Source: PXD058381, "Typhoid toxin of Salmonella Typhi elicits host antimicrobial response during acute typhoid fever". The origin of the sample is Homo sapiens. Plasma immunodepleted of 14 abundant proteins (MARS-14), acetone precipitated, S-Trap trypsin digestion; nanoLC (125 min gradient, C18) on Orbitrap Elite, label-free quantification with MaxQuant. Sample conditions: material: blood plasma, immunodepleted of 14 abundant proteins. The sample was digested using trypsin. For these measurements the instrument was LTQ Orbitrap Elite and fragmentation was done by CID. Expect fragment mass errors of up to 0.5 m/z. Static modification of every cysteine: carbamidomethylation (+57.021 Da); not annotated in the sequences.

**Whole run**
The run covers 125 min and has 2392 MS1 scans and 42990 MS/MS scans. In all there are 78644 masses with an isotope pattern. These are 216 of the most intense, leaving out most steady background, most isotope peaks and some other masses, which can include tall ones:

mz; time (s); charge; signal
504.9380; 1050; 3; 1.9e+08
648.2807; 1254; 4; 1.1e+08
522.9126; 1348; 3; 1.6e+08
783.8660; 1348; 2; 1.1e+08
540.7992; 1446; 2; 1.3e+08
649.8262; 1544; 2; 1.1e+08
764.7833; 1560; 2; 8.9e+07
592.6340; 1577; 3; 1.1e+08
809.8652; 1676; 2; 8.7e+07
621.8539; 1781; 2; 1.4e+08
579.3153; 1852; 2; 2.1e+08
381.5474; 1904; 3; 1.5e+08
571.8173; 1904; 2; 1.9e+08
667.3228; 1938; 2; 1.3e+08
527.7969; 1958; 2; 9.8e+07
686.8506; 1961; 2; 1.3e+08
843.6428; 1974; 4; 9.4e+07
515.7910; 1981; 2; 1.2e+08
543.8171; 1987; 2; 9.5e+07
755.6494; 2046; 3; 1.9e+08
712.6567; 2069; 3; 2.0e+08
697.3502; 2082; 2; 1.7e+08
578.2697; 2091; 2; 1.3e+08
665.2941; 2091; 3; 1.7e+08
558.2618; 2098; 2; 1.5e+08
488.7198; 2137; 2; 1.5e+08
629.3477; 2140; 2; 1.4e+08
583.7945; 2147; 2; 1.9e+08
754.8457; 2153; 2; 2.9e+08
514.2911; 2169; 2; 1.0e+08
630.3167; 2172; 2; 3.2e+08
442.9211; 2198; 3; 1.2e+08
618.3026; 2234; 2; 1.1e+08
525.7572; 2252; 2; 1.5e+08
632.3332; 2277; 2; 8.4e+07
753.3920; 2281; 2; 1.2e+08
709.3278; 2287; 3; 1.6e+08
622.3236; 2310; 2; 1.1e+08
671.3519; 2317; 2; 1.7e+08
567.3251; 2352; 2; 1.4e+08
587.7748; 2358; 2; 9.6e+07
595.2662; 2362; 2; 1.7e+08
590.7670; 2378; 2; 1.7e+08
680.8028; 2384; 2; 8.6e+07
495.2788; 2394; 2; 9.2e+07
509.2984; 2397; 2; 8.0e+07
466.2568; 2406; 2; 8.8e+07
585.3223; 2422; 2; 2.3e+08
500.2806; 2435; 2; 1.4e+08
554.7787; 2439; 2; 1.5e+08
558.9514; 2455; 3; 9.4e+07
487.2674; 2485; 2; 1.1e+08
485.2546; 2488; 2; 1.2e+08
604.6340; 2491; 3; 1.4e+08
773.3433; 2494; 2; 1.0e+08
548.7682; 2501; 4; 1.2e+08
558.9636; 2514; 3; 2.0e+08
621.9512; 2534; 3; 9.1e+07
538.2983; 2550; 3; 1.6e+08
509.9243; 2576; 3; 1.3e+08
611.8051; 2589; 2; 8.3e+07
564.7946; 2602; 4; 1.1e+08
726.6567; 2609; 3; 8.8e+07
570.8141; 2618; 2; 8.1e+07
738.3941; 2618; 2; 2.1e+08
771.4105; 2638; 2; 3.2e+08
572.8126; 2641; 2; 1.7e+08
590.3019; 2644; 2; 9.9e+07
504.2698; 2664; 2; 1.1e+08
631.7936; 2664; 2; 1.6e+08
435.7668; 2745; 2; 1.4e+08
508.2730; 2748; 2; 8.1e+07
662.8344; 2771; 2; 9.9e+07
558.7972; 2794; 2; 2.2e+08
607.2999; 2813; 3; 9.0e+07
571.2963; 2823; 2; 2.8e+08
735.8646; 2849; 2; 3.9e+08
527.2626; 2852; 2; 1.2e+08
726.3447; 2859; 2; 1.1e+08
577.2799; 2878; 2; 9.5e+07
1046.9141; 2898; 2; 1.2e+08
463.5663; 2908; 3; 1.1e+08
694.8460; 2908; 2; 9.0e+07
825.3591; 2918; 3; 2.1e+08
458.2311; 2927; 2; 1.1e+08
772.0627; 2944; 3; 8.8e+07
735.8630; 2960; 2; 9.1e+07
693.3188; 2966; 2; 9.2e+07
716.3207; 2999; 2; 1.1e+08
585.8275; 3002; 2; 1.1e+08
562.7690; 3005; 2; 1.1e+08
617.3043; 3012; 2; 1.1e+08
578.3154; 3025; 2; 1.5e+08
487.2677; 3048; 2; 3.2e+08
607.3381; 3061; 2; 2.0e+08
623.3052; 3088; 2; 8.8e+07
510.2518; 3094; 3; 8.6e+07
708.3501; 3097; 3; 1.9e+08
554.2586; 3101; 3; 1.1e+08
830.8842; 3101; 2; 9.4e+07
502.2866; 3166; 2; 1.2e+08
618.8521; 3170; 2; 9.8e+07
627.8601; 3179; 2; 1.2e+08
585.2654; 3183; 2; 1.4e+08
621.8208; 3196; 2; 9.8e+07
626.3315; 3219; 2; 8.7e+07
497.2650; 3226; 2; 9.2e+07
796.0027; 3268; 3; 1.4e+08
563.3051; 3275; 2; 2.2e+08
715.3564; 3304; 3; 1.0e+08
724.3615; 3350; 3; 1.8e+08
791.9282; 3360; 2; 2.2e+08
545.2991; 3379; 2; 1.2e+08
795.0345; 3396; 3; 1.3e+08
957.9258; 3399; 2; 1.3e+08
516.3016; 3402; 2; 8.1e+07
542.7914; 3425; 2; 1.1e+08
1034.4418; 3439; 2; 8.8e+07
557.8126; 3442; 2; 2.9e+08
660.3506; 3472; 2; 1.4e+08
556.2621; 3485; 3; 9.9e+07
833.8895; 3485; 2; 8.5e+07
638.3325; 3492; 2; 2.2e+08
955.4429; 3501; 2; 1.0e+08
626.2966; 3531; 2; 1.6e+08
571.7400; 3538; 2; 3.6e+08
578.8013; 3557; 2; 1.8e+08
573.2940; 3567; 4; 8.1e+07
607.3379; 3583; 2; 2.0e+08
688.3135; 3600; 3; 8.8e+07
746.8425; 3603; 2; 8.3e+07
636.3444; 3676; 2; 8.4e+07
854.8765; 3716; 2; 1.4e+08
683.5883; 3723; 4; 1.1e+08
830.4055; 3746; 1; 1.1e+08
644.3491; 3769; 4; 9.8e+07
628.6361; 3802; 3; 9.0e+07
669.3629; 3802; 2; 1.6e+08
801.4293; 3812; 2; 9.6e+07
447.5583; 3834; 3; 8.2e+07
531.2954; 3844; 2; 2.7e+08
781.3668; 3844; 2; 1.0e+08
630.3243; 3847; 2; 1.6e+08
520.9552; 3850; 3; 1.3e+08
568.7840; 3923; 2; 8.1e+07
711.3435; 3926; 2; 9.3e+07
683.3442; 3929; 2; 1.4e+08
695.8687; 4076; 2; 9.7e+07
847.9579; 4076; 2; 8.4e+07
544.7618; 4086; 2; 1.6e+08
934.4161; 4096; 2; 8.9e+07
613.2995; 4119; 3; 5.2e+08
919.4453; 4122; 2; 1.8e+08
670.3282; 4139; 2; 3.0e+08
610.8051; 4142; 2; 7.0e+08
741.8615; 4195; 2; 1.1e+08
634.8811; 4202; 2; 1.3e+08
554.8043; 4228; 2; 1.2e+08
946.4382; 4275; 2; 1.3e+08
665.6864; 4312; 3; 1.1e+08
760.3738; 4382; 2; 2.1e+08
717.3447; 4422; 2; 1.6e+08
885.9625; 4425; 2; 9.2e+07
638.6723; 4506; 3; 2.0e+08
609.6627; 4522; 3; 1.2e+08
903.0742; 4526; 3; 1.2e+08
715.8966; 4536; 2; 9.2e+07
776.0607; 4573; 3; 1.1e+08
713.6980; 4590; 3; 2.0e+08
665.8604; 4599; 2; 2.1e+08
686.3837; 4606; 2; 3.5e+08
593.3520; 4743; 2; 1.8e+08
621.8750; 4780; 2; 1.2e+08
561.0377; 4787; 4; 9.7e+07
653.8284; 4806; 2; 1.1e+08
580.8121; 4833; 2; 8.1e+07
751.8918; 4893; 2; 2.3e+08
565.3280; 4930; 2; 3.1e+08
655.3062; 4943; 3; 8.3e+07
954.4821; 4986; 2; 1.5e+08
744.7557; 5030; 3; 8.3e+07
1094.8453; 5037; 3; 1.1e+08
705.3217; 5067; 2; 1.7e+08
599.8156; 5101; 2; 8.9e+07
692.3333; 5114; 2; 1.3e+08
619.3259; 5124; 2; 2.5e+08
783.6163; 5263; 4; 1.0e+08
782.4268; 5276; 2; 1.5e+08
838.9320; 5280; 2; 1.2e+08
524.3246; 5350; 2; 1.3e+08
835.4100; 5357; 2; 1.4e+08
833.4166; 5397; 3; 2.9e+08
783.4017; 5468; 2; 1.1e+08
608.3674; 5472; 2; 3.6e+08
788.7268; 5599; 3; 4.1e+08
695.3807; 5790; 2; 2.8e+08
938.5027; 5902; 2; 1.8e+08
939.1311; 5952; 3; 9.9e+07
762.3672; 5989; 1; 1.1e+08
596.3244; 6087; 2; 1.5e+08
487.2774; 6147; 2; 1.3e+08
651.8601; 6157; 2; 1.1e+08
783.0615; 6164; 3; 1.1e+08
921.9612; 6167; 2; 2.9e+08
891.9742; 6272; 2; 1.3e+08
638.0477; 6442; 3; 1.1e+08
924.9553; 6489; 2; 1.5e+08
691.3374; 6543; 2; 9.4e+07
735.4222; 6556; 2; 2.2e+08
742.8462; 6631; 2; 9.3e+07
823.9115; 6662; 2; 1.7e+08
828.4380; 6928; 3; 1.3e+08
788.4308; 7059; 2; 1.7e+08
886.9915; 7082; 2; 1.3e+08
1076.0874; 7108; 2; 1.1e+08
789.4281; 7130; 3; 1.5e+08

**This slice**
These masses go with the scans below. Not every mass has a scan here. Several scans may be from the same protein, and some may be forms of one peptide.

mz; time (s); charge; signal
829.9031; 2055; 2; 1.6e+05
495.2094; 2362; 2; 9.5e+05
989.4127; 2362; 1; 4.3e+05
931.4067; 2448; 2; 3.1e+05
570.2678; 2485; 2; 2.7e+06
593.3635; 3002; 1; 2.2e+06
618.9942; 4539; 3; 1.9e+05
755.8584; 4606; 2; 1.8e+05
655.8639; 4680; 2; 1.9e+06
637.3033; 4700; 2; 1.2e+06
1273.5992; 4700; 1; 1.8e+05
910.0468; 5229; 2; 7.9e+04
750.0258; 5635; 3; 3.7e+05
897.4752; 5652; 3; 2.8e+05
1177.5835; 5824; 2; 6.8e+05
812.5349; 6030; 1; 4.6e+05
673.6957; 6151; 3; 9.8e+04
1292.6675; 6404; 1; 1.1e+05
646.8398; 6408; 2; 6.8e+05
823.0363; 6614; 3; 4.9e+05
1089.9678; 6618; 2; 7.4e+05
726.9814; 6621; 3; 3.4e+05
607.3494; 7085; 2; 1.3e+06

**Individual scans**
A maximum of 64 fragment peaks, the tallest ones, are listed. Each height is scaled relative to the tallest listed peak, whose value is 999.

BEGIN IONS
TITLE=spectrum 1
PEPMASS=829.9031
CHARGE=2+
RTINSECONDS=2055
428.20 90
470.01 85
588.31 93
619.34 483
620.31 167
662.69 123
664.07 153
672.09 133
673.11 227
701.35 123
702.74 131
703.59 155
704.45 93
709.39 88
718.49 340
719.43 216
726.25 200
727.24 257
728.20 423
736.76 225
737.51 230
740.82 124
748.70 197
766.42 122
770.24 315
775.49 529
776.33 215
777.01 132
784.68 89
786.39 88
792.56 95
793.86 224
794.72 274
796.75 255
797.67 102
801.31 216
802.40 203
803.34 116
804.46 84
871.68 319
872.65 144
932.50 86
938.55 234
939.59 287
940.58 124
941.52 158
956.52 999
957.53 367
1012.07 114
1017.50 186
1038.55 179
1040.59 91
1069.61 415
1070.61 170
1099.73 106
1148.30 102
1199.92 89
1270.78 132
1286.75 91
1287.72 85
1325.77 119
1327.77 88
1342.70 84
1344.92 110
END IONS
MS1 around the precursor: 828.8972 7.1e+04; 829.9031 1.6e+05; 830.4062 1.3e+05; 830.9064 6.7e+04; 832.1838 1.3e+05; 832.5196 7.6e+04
Leading candidate: GKEGW[Dioxidation]IHTVCINGR
Match confidence: probable, 90%
Could also be: none close
Peak assignments:
619.34 → y5
620.31 → y5 isotope
673.11 → y11++
701.35 → y6-NH3
718.49 → y6
737.51 → y12++
938.55 → y8-H2O
941.52 → b8
956.52 → y8
957.53 → y8 isotope
1040.59 → b9
1069.61 → y9
1070.61 → y9 isotope

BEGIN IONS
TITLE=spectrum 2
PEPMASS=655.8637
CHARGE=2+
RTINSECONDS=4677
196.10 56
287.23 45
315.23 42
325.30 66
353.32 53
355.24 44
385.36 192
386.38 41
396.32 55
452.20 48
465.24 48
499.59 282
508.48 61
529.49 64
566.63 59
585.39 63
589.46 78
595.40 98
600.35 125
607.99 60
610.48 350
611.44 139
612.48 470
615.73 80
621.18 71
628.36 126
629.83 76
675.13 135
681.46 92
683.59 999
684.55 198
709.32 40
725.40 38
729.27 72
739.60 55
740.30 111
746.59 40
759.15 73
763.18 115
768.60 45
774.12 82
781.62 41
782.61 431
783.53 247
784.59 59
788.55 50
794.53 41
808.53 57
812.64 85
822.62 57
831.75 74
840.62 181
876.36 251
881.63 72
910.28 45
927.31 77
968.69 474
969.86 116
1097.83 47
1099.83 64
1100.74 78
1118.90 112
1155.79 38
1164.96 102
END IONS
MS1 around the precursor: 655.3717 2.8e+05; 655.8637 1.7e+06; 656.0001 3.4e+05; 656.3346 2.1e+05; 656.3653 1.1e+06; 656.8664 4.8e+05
Leading candidate: [Formyl]-KGEWVALNPLR
Match confidence: favoured, 65%
Could also be: K[Formyl]GEWVALNPLR [outside chance, 20%]
Peak assignments (best match):
315.23 → a3
325.30 → b3-H2O
385.36 → y3
386.38 → y3 isotope
499.59 → y4
529.49 → b4
595.40 → y5-NH3
610.48 → b5-H2O
612.48 → y5
628.36 → b5
681.46 → b6-H2O
683.59 → y6
684.55 → y6 isotope
782.61 → y7
783.53 → y7 isotope
794.53 → b7-H2O
812.64 → b7
968.69 → y8
969.86 → y8 isotope
1097.83 → y9

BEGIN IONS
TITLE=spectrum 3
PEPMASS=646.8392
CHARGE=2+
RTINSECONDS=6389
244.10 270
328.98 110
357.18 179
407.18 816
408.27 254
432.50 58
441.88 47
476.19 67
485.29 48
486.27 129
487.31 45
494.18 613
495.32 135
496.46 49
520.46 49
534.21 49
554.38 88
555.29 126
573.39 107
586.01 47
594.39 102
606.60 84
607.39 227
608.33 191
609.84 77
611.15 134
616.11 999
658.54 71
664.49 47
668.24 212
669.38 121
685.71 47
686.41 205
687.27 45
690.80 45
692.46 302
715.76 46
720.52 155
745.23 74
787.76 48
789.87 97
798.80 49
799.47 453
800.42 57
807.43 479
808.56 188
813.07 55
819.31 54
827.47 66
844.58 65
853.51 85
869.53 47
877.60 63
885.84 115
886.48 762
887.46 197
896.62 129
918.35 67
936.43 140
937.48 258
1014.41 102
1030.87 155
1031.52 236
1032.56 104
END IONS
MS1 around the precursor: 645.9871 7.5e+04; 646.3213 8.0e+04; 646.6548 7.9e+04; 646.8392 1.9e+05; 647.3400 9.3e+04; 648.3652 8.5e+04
Leading candidate: [Formyl]-TNLESILSYPK
Match confidence: probable, 85%
Could also be: none close
Peak assignments:
244.10 → b2 or y2
357.18 → b3
407.18 → y3
408.27 → y3 isotope
476.19 → y4-H2O
486.27 → b4
487.31 → b4 isotope
494.18 → y4
495.32 → y4 isotope
555.29 → b5-H2O
573.39 → b5 or y10-H2O++
607.39 → y5
668.24 → b6-H2O
669.38 → b6-H2O isotope
686.41 → b6
687.27 → b6 isotope
720.52 → y6
799.47 → b7
800.42 → b7 isotope
807.43 → y7
808.56 → y7 isotope
869.53 → b8-NH3
886.48 → b8
887.46 → b8 isotope
936.43 → y8
1031.52 → b9-H2O
1032.56 → b9-H2O isotope

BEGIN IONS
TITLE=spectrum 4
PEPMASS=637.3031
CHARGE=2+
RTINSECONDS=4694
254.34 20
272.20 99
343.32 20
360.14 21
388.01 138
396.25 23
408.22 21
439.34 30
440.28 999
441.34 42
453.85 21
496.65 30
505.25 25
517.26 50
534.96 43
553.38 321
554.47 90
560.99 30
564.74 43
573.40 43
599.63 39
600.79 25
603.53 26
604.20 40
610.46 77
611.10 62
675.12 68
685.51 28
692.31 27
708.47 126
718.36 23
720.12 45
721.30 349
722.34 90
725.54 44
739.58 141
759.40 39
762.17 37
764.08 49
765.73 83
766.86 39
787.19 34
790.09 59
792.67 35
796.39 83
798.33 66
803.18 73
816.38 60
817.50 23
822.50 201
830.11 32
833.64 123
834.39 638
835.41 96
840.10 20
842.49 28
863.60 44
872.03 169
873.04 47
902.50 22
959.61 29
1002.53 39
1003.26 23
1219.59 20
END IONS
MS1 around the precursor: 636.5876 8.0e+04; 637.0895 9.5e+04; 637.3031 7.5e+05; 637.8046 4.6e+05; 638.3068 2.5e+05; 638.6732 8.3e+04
Leading candidate: [Formyl]-CTSTGWIPAPR
Match confidence: probable, 85%
Could also be: none close
Peak assignments:
272.20 → y2
343.32 → y3
440.28 → y4
441.34 → y4 isotope
517.26 → b5-H2O
553.38 → y5
554.47 → y5 isotope
721.30 → b6
722.34 → b6 isotope
739.58 → y6
796.39 → y7
816.38 → b7-H2O
817.50 → b7-H2O isotope
834.39 → b7
835.41 → b7 isotope
1002.53 → b9

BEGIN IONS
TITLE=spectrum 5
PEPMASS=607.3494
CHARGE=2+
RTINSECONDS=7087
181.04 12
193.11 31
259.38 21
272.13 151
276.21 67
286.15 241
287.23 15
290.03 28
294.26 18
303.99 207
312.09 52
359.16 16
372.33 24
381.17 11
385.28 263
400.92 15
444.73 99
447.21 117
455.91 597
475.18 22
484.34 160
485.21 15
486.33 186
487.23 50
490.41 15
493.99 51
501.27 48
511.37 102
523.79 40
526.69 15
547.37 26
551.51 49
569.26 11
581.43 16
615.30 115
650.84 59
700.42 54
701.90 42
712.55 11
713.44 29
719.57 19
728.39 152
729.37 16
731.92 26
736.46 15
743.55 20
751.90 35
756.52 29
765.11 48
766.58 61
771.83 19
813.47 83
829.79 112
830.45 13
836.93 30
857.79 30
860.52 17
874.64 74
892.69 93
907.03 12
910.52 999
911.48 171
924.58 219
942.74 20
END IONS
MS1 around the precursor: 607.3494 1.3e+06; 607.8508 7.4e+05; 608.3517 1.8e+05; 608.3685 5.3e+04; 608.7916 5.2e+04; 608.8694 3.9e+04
Leading candidate: [Formyl]-FQPTLLTLPR
Match confidence: probable, 85%
Could also be: none close
Peak assignments:
272.13 → y2
276.21 → a2
286.15 → b2-H2O
303.99 → b2
385.28 → y3
455.91 → y8++
484.34 → b4-H2O
486.33 → y4
487.23 → y4 isotope
615.30 → b5
700.42 → a6
728.39 → b6
729.37 → b6 isotope
813.47 → y7
910.52 → y8
911.48 → y8 isotope
924.58 → b8-H2O

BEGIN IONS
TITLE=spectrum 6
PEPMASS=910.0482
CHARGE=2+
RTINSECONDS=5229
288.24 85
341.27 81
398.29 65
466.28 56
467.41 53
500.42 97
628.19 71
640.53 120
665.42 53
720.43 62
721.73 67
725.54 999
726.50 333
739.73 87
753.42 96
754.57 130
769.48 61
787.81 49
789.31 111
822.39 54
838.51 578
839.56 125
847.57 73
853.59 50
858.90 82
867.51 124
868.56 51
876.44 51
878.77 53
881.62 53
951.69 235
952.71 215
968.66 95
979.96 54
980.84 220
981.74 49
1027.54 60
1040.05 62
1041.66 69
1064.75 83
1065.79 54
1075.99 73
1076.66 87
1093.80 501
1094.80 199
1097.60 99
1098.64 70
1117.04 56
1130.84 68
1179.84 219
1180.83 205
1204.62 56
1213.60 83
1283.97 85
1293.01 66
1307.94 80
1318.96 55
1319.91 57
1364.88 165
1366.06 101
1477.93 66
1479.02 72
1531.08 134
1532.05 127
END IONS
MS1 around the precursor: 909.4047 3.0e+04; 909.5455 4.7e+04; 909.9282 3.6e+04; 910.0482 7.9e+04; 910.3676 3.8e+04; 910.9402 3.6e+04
Leading candidate: LQVLGKDLLLPQPDLR selected as M+1
Match confidence: secure, 99%
Could also be: none close
Peak assignments:
288.24 → y2
341.27 → b3
500.42 → y4
725.54 → y6
726.50 → y6 isotope
739.73 → y13++
754.57 → b7
789.31 → y14++
838.51 → y7
839.56 → y7 isotope
867.51 → b8
868.56 → b8 isotope
951.69 → y8
980.84 → b9
981.74 → b9 isotope
1064.75 → y9
1093.80 → b10
1094.80 → b10 isotope
1179.84 → y10
1180.83 → y10 isotope
1307.94 → y11
1318.96 → b12
1364.88 → y12
1366.06 → y12 isotope
1477.93 → y13
1479.02 → y13 isotope
1531.08 → b14
1532.05 → b14 isotope

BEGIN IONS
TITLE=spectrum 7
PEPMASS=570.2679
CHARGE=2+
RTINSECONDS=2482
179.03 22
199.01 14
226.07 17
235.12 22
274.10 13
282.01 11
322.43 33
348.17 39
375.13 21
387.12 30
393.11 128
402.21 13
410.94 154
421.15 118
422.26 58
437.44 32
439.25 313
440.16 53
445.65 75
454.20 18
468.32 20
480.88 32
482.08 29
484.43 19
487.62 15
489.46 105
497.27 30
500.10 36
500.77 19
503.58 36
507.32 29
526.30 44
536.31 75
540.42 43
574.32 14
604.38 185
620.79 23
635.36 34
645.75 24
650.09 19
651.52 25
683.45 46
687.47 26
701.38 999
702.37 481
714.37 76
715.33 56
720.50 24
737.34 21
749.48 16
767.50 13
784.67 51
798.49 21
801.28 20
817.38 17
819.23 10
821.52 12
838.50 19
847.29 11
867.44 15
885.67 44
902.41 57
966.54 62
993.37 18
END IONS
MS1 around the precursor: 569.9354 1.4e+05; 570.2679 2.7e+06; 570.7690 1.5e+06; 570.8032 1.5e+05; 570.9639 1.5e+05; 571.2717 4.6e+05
Leading candidate: [Formyl]-WSHPPSCIK
Match confidence: favoured, 80%
Could also be: WS[Formyl]HPPSCIK [outside chance, 10%]
Peak assignments (best match):
410.94 → y7-H2O++ or a3
421.15 → b3-H2O
439.25 → b3
440.16 → b3 isotope
489.46 → y4-H2O
507.32 → y4
536.31 → b4
604.38 → y5
683.45 → y6-H2O
701.38 → y6
702.37 → y6 isotope
720.50 → b6

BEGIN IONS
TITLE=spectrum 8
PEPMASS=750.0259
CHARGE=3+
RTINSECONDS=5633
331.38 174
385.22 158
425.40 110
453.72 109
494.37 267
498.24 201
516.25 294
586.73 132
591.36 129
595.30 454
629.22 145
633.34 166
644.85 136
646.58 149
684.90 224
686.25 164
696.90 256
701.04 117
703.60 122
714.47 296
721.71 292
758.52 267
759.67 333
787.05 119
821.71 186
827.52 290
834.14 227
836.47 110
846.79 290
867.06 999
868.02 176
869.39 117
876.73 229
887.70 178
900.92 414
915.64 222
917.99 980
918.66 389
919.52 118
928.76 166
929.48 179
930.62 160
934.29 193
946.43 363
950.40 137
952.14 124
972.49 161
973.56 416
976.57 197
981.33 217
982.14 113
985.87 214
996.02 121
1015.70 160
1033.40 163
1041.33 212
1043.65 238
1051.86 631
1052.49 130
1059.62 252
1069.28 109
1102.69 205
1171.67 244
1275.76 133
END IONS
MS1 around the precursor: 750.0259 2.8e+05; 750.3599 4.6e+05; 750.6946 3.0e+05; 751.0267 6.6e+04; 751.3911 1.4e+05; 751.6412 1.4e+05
Leading candidate: SSIDIEN[Ammonia-loss]GFISESQYTYALK
Match confidence: favoured, 70%
Could also be: none close
Peak assignments:
331.38 → y3
385.22 → b4-H2O
494.37 → y4
498.24 → b5-H2O
516.25 → b5
595.30 → y5 or y10++
758.52 → y6
827.52 → b15++
867.06 → y15++
929.48 → b9-NH3
946.43 → b9
973.56 → y8
981.33 → y17++
1051.86 → b19++
1059.62 → b10
1102.69 → y9
1275.76 → b12

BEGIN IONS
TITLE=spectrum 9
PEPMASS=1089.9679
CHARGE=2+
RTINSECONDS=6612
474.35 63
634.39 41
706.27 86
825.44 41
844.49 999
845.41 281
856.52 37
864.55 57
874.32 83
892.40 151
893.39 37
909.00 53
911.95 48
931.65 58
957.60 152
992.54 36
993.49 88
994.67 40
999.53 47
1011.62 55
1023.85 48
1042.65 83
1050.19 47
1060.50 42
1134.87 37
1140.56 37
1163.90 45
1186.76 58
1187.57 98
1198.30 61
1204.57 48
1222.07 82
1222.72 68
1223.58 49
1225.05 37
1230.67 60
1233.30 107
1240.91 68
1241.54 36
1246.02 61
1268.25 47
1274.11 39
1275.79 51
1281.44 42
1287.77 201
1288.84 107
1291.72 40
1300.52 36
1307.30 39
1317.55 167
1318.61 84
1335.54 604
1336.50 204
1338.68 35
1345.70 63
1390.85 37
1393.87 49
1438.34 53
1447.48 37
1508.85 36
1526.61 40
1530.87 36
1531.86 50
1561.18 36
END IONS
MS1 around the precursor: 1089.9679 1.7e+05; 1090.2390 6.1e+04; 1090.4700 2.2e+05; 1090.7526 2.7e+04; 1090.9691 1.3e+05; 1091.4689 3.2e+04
Leading candidate: [Formyl]-ECDTDGWTNDIPICEVVK
Match confidence: probable, 85%
Could also be: none close
Peak assignments:
474.35 → y4
634.39 → y5
706.27 → b6
844.49 → y7
845.41 → y7 isotope
874.32 → b7-H2O
892.40 → b7
893.39 → b7 isotope
931.65 → y16++
957.60 → y8
993.49 → b8
994.67 → b8 isotope
1011.62 → y17++
1186.76 → y10
1204.57 → b10-H2O
1287.77 → y11
1288.84 → y11 isotope
1317.55 → b11-H2O
1318.61 → b11-H2O isotope
1335.54 → b11
1336.50 → b11 isotope
1530.87 → y13

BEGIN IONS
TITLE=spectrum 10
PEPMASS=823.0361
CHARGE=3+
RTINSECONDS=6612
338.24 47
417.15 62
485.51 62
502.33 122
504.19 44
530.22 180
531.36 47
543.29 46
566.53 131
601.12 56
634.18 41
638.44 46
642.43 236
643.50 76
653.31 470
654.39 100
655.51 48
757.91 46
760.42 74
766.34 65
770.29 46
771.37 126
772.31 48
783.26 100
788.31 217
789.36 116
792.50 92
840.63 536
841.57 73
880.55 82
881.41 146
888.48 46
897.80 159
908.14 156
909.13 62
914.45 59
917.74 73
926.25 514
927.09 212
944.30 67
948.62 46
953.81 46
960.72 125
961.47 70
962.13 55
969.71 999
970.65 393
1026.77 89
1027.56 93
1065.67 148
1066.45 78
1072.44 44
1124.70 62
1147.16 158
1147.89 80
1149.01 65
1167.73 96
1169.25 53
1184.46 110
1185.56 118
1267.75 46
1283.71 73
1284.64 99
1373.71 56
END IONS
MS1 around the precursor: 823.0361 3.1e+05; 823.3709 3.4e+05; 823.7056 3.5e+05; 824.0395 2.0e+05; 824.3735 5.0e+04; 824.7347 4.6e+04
Leading candidate: D[Dehydrated]GFDISGNPWICDQNLSDLYR
Match confidence: uncertain, 45%
Could also be: DGFD[Dehydrated]ISGNPWICDQNLSDLYR [outside chance, 35%]
Peak assignments (best match):
338.24 → y2
417.15 → b4
530.22 → b5
531.36 → b5 isotope
642.43 → y10++
653.31 → y5
654.39 → y5 isotope
766.34 → y6
770.29 → b8-H2O
771.37 → b8-NH3
772.31 → b8-NH3 isotope
788.31 → b8
789.36 → b8 isotope
840.63 → y13++
880.55 → y7
888.48 → y14-H2O++
897.80 → y14++
908.14 → b16++
926.25 → y15++
969.71 → y16++
1065.67 → b19++
1147.16 → b20++
1184.46 → b11
1185.56 → y20++
1283.71 → y10

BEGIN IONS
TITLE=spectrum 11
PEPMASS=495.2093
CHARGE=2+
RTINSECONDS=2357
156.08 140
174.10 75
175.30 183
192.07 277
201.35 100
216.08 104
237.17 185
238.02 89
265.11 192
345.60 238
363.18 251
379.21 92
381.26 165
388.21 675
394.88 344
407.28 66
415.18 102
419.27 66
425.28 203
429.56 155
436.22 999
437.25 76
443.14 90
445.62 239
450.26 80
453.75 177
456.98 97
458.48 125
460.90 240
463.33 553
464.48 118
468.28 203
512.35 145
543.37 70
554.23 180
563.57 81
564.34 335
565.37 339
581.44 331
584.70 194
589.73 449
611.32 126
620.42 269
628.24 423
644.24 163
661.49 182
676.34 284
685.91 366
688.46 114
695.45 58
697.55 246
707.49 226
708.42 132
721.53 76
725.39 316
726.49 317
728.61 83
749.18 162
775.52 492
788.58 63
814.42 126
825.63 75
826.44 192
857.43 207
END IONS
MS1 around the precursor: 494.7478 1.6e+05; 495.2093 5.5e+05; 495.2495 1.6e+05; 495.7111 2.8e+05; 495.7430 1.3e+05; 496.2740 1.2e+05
Leading candidate: YTCEGGFR
Match confidence: secure, 99%
Could also be: none close
Peak assignments:
175.30 → y1
237.17 → a2
265.11 → b2
363.18 → y6++
379.21 → y3
407.28 → b3-H2O
419.27 → y4-NH3
425.28 → b3
436.22 → y4
437.25 → y4 isotope
554.23 → b4
565.37 → y5
611.32 → b5
725.39 → y6
826.44 → y7

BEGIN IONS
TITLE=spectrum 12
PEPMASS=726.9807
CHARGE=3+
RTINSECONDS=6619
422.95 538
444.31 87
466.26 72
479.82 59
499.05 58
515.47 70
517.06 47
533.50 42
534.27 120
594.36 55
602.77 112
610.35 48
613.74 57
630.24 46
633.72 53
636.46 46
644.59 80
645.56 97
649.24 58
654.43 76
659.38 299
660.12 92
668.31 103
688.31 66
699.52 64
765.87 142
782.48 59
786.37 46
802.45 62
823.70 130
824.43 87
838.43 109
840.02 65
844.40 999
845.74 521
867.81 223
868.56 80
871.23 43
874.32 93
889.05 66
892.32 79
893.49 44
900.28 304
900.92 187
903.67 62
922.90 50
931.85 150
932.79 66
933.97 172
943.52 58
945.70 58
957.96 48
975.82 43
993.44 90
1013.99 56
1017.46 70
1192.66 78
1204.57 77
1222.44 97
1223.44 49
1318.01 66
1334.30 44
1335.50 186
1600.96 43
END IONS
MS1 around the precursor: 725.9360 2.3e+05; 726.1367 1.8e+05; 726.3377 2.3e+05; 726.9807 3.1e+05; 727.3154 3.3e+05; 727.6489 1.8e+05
Leading candidate: [Formyl]-ECDTDGWTNDIPICEVVK
Match confidence: outside chance, 35%
Could also be: none close
Peak assignments:
422.95 → y7++
534.27 → b4
602.77 → b10-H2O++
644.59 → y11++
649.24 → b5
659.38 → b11-H2O++
668.31 → b11++
688.31 → b6-H2O
765.87 → y13++
823.70 → y14++
844.40 → y7
874.32 → b7-H2O or y15++
892.32 → b7
893.49 → b7 isotope
931.85 → y16++
993.44 → b8
1222.44 → b10
1223.44 → b10 isotope
1335.50 → b11

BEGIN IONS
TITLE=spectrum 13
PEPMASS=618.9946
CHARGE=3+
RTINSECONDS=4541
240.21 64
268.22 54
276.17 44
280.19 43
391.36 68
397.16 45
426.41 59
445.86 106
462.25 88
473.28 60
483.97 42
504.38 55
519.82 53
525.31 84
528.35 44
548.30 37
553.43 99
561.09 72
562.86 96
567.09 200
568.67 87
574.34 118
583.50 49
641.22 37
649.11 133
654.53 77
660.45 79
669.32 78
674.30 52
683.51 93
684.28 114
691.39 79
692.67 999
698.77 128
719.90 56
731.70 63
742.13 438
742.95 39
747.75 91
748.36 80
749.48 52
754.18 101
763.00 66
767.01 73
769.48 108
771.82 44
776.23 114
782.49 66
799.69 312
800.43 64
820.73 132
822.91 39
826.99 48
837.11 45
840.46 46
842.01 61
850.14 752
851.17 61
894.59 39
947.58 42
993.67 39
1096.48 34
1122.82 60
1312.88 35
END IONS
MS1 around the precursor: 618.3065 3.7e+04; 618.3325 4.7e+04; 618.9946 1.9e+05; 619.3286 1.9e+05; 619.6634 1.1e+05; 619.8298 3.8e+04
Leading candidate: GVTS[Formyl]VSQIFHSPDLAIR
Match confidence: favoured, 80%
Could also be: none close
Peak assignments:
240.21 → b3-H2O
445.86 → y8-H2O++
462.25 → y12+++
528.35 → y9++
567.09 → y15+++
649.11 → y11++
669.32 → b7-H2O
683.51 → b13-H2O++ or y12-H2O++
684.28 → y6
692.67 → y12++ or b13++
742.13 → y13++
782.49 → b8-H2O
799.69 → y14++
800.43 → b8
850.14 → y15++
947.58 → b9

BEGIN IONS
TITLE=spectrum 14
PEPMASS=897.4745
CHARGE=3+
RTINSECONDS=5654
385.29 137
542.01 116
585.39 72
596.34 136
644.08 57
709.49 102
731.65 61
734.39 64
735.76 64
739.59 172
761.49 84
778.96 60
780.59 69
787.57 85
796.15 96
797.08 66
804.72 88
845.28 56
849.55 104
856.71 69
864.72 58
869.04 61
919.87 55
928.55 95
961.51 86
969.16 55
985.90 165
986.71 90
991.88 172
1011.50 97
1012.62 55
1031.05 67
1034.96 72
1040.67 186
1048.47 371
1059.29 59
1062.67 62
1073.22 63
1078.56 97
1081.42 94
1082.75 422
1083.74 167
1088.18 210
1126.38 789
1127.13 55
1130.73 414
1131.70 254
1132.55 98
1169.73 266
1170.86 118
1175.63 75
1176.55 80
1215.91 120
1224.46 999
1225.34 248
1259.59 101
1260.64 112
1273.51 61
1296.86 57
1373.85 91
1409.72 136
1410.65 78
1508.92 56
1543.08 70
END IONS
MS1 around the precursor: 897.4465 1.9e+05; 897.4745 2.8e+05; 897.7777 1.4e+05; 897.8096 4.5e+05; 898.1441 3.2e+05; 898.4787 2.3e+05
Leading candidate: LQELHLSSNGLESLSPEFLRPVPQ
Match confidence: probable, 90%
Could also be: none close
Peak assignments:
542.01 → y9++
585.39 → y10++
596.34 → y5
709.49 → y6
734.39 → b6
761.49 → b14++
796.15 → b15-H2O++
856.71 → y7
991.88 → b18++
1048.47 → b19++
1062.67 → b10-NH3
1082.75 → y9
1083.74 → y9 isotope
1126.38 → b20++
1169.73 → y10
1170.86 → y10 isotope
1175.63 → b11-NH3
1224.46 → b22++

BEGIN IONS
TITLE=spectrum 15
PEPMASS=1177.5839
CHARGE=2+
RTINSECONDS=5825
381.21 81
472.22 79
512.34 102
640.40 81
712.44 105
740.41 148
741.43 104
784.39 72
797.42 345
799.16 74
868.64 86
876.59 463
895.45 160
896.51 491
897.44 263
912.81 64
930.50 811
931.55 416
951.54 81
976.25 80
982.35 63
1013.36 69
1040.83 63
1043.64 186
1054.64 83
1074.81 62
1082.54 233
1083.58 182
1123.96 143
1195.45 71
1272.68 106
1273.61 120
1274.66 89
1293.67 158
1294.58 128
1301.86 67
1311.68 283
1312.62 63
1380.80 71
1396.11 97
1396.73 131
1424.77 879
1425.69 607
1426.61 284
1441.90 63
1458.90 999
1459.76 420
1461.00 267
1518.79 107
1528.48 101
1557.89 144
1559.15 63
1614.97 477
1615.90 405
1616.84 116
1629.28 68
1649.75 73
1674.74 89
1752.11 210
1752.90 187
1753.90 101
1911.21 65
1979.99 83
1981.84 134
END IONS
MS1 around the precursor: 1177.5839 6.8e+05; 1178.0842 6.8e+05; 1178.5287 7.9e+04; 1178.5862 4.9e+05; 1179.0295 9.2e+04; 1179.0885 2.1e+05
Leading candidate: [Formyl]-SITCIHGVWTQLPQCVAIDK
Match confidence: uncertain, 60%
Could also be: S[Formyl]ITCIHGVWTQLPQCVAIDK [outside chance, 15%]; SIT[Formyl]CIHGVWTQLPQCVAIDK [outside chance, 5%]
Peak assignments (best match):
472.22 → b4-H2O
712.44 → a6
740.41 → b6
797.42 → b7
799.16 → y14-H2O++
876.59 → y15++
896.51 → b8
897.44 → b8 isotope
930.50 → y8
931.55 → y8 isotope
1013.36 → y17++
1043.64 → y9
1054.64 → a9 or y18-H2O++
1082.54 → b9
1083.58 → b9 isotope
1272.68 → y11
1293.67 → b11-H2O
1294.58 → b11-H2O isotope
1311.68 → b11
1312.62 → b11 isotope
1396.73 → a12
1424.77 → b12
1425.69 → b12 isotope
1441.90 → y12-NH3
1458.90 → y12
1459.76 → y12 isotope
1557.89 → y13
1614.97 → y14
1615.90 → y14 isotope
1649.75 → b14
1752.11 → y15
1979.99 → b17

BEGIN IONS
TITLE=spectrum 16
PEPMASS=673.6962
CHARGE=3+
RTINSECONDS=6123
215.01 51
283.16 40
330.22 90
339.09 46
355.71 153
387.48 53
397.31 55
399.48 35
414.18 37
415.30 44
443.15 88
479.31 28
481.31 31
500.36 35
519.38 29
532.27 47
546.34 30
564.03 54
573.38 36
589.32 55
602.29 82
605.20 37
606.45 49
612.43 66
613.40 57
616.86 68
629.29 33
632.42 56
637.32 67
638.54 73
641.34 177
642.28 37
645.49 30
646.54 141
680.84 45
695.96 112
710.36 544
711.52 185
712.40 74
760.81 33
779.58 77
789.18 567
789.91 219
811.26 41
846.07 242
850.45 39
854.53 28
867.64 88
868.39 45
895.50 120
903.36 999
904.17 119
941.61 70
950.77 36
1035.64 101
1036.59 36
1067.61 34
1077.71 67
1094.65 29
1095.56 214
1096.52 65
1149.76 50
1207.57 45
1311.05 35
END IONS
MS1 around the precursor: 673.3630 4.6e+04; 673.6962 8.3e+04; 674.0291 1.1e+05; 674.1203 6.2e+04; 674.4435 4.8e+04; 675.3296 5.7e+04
Leading candidate: TLDLGENQLE[Dehydrated]TLPPDLLR
Match confidence: uncertain, 60%
Could also be: TLDLGENQLET[Dehydrated]LPPDLLR [outside chance, 25%]
Peak assignments (best match):
330.22 → b3
355.71 → y6++
415.30 → a4
443.15 → b4
500.36 → b5
629.29 → b6
646.54 → b12-H2O++
695.96 → y12++
710.36 → y6
711.52 → y6 isotope
789.18 → y14++
903.36 → y16++
1035.64 → y9
1036.59 → y9 isotope
1095.56 → b10
1096.52 → b10 isotope

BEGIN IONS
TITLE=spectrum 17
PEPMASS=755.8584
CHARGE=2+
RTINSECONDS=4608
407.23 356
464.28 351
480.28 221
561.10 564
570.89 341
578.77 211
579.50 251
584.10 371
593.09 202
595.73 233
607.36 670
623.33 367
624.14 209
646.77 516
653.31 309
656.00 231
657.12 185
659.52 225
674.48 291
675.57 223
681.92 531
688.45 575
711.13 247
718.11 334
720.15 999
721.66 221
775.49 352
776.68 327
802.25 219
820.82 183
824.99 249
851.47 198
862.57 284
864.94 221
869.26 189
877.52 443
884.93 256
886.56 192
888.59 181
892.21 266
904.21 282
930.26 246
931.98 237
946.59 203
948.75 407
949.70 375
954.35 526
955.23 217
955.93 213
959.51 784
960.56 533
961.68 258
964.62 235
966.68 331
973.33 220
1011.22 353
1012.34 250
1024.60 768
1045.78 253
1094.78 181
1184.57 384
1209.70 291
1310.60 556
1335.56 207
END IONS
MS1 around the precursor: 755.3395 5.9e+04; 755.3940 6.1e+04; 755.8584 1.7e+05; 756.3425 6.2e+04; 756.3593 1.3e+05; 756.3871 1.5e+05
Leading candidate: VTTS[Formyl]QDMLSIMEK
Match confidence: favoured, 80%
Could also be: VTT[Formyl]SQDMLSIMEK [outside chance, 5%]
Peak assignments (best match):
407.23 → y3
607.36 → y5
656.00 → y11++
851.47 → y7
966.68 → y8
1209.70 → y10
1310.60 → y11

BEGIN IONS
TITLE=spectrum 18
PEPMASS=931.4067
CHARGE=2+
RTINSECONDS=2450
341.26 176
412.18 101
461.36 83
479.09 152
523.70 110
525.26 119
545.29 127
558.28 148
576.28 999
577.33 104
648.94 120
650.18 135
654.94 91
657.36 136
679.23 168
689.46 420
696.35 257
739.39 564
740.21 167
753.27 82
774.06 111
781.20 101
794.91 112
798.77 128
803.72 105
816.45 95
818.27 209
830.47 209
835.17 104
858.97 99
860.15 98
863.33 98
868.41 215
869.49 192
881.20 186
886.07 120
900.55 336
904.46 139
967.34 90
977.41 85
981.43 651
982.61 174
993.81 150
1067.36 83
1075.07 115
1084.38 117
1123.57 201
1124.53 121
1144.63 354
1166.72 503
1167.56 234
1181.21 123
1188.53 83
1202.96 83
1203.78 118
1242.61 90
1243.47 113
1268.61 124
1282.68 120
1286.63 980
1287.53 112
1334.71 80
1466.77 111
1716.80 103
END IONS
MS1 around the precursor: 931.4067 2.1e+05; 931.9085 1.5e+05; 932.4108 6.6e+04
Leading candidate: TTCW[Dioxidation]DGKLEYPTCAK
Match confidence: probable, 85%
Could also be: none close
Peak assignments:
479.09 → y4
558.28 → y5-H2O
576.28 → y5
577.33 → y5 isotope
696.35 → b5
739.39 → y6
740.21 → y6 isotope
753.27 → b6
830.47 → y13++
863.33 → b7-H2O
868.41 → y7
881.20 → b7 or y14++
977.41 → b8-NH3
981.43 → y8
982.61 → y8 isotope
1123.57 → b9
1124.53 → b9 isotope
1166.72 → y10
1167.56 → y10 isotope
1268.61 → b10-H2O
1286.63 → b10
1287.53 → b10 isotope
1466.77 → b12-H2O

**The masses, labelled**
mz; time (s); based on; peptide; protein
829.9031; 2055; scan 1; GKEGW[Dioxidation]IHTVCINGR; CFH
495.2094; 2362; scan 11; YTCEGGFR; CFH
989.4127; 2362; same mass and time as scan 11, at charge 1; YTCEGGFR; CFH
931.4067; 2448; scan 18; TTCW[Dioxidation]DGKLEYPTCAK; CFH (or a close relative)
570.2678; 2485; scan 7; [Formyl]-WSHPPSCIK (site uncertain); CFH
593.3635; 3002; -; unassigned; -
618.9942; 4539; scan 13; GVTS[Formyl]VSQIFHSPDLAIR (uncertain); SERPING1, if the peptide is right
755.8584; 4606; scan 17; VTTS[Formyl]QDMLSIMEK (site uncertain); SERPING1
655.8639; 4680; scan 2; [Formyl]-KGEWVALNPLR (site uncertain); CFH
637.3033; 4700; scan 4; [Formyl]-CTSTGWIPAPR; CFH
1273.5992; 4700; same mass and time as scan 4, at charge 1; [Formyl]-CTSTGWIPAPR; CFH
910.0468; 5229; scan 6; LQVLGKDLLLPQPDLR selected as M+1; LRG1
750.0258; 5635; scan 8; SSIDIEN[Ammonia-loss]GFISESQYTYALK (uncertain); CFH, if the peptide is right
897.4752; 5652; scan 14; LQELHLSSNGLESLSPEFLRPVPQ; LRG1
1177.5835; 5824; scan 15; [Formyl]-SITCIHGVWTQLPQCVAIDK (site uncertain); CFH
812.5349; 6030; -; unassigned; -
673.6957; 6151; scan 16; TLDLGENQLE[Dehydrated]TLPPDLLR (site uncertain); LRG1
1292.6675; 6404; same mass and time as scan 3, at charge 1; [Formyl]-TNLESILSYPK; SERPING1
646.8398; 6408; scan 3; [Formyl]-TNLESILSYPK; SERPING1
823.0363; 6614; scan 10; D[Dehydrated]GFDISGNPWICDQNLSDLYR (only a guess); LRG1, if the peptide is right
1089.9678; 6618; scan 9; [Formyl]-ECDTDGWTNDIPICEVVK; CFH
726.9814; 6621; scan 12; [Formyl]-ECDTDGWTNDIPICEVVK (only a guess); CFH, if the peptide is right
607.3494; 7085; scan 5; [Formyl]-FQPTLLTLPR; SERPING1

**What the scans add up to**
- Scans 1, 2, 4, 7, 9, 11, 15 and 18: 8 peptides of Complement factor H (CFH, P08603). These scans cover residues 68-78, 128-145, 309-319, 730-749, 783-796, 899-906, 978-986 and 1216-1230 of its 1231 residues. 1 of the peptides could also come from a close relative. Scans 8 and 12 may belong here too.
- Scans 3, 5 and 17: 3 peptides of Plasma protease C1 inhibitor (SERPING1, P05155). These scans cover residues 191-201, 391-400 and 403-415 of its 500 residues. Scan 13 may belong here too.
- Scans 6, 14 and 16: 3 peptides of Leucine-rich alpha-2-glycoprotein (LRG1, P02750). These scans cover residues 94-117, 192-209 and 224-239 of its 347 residues. Scan 10 may belong here too.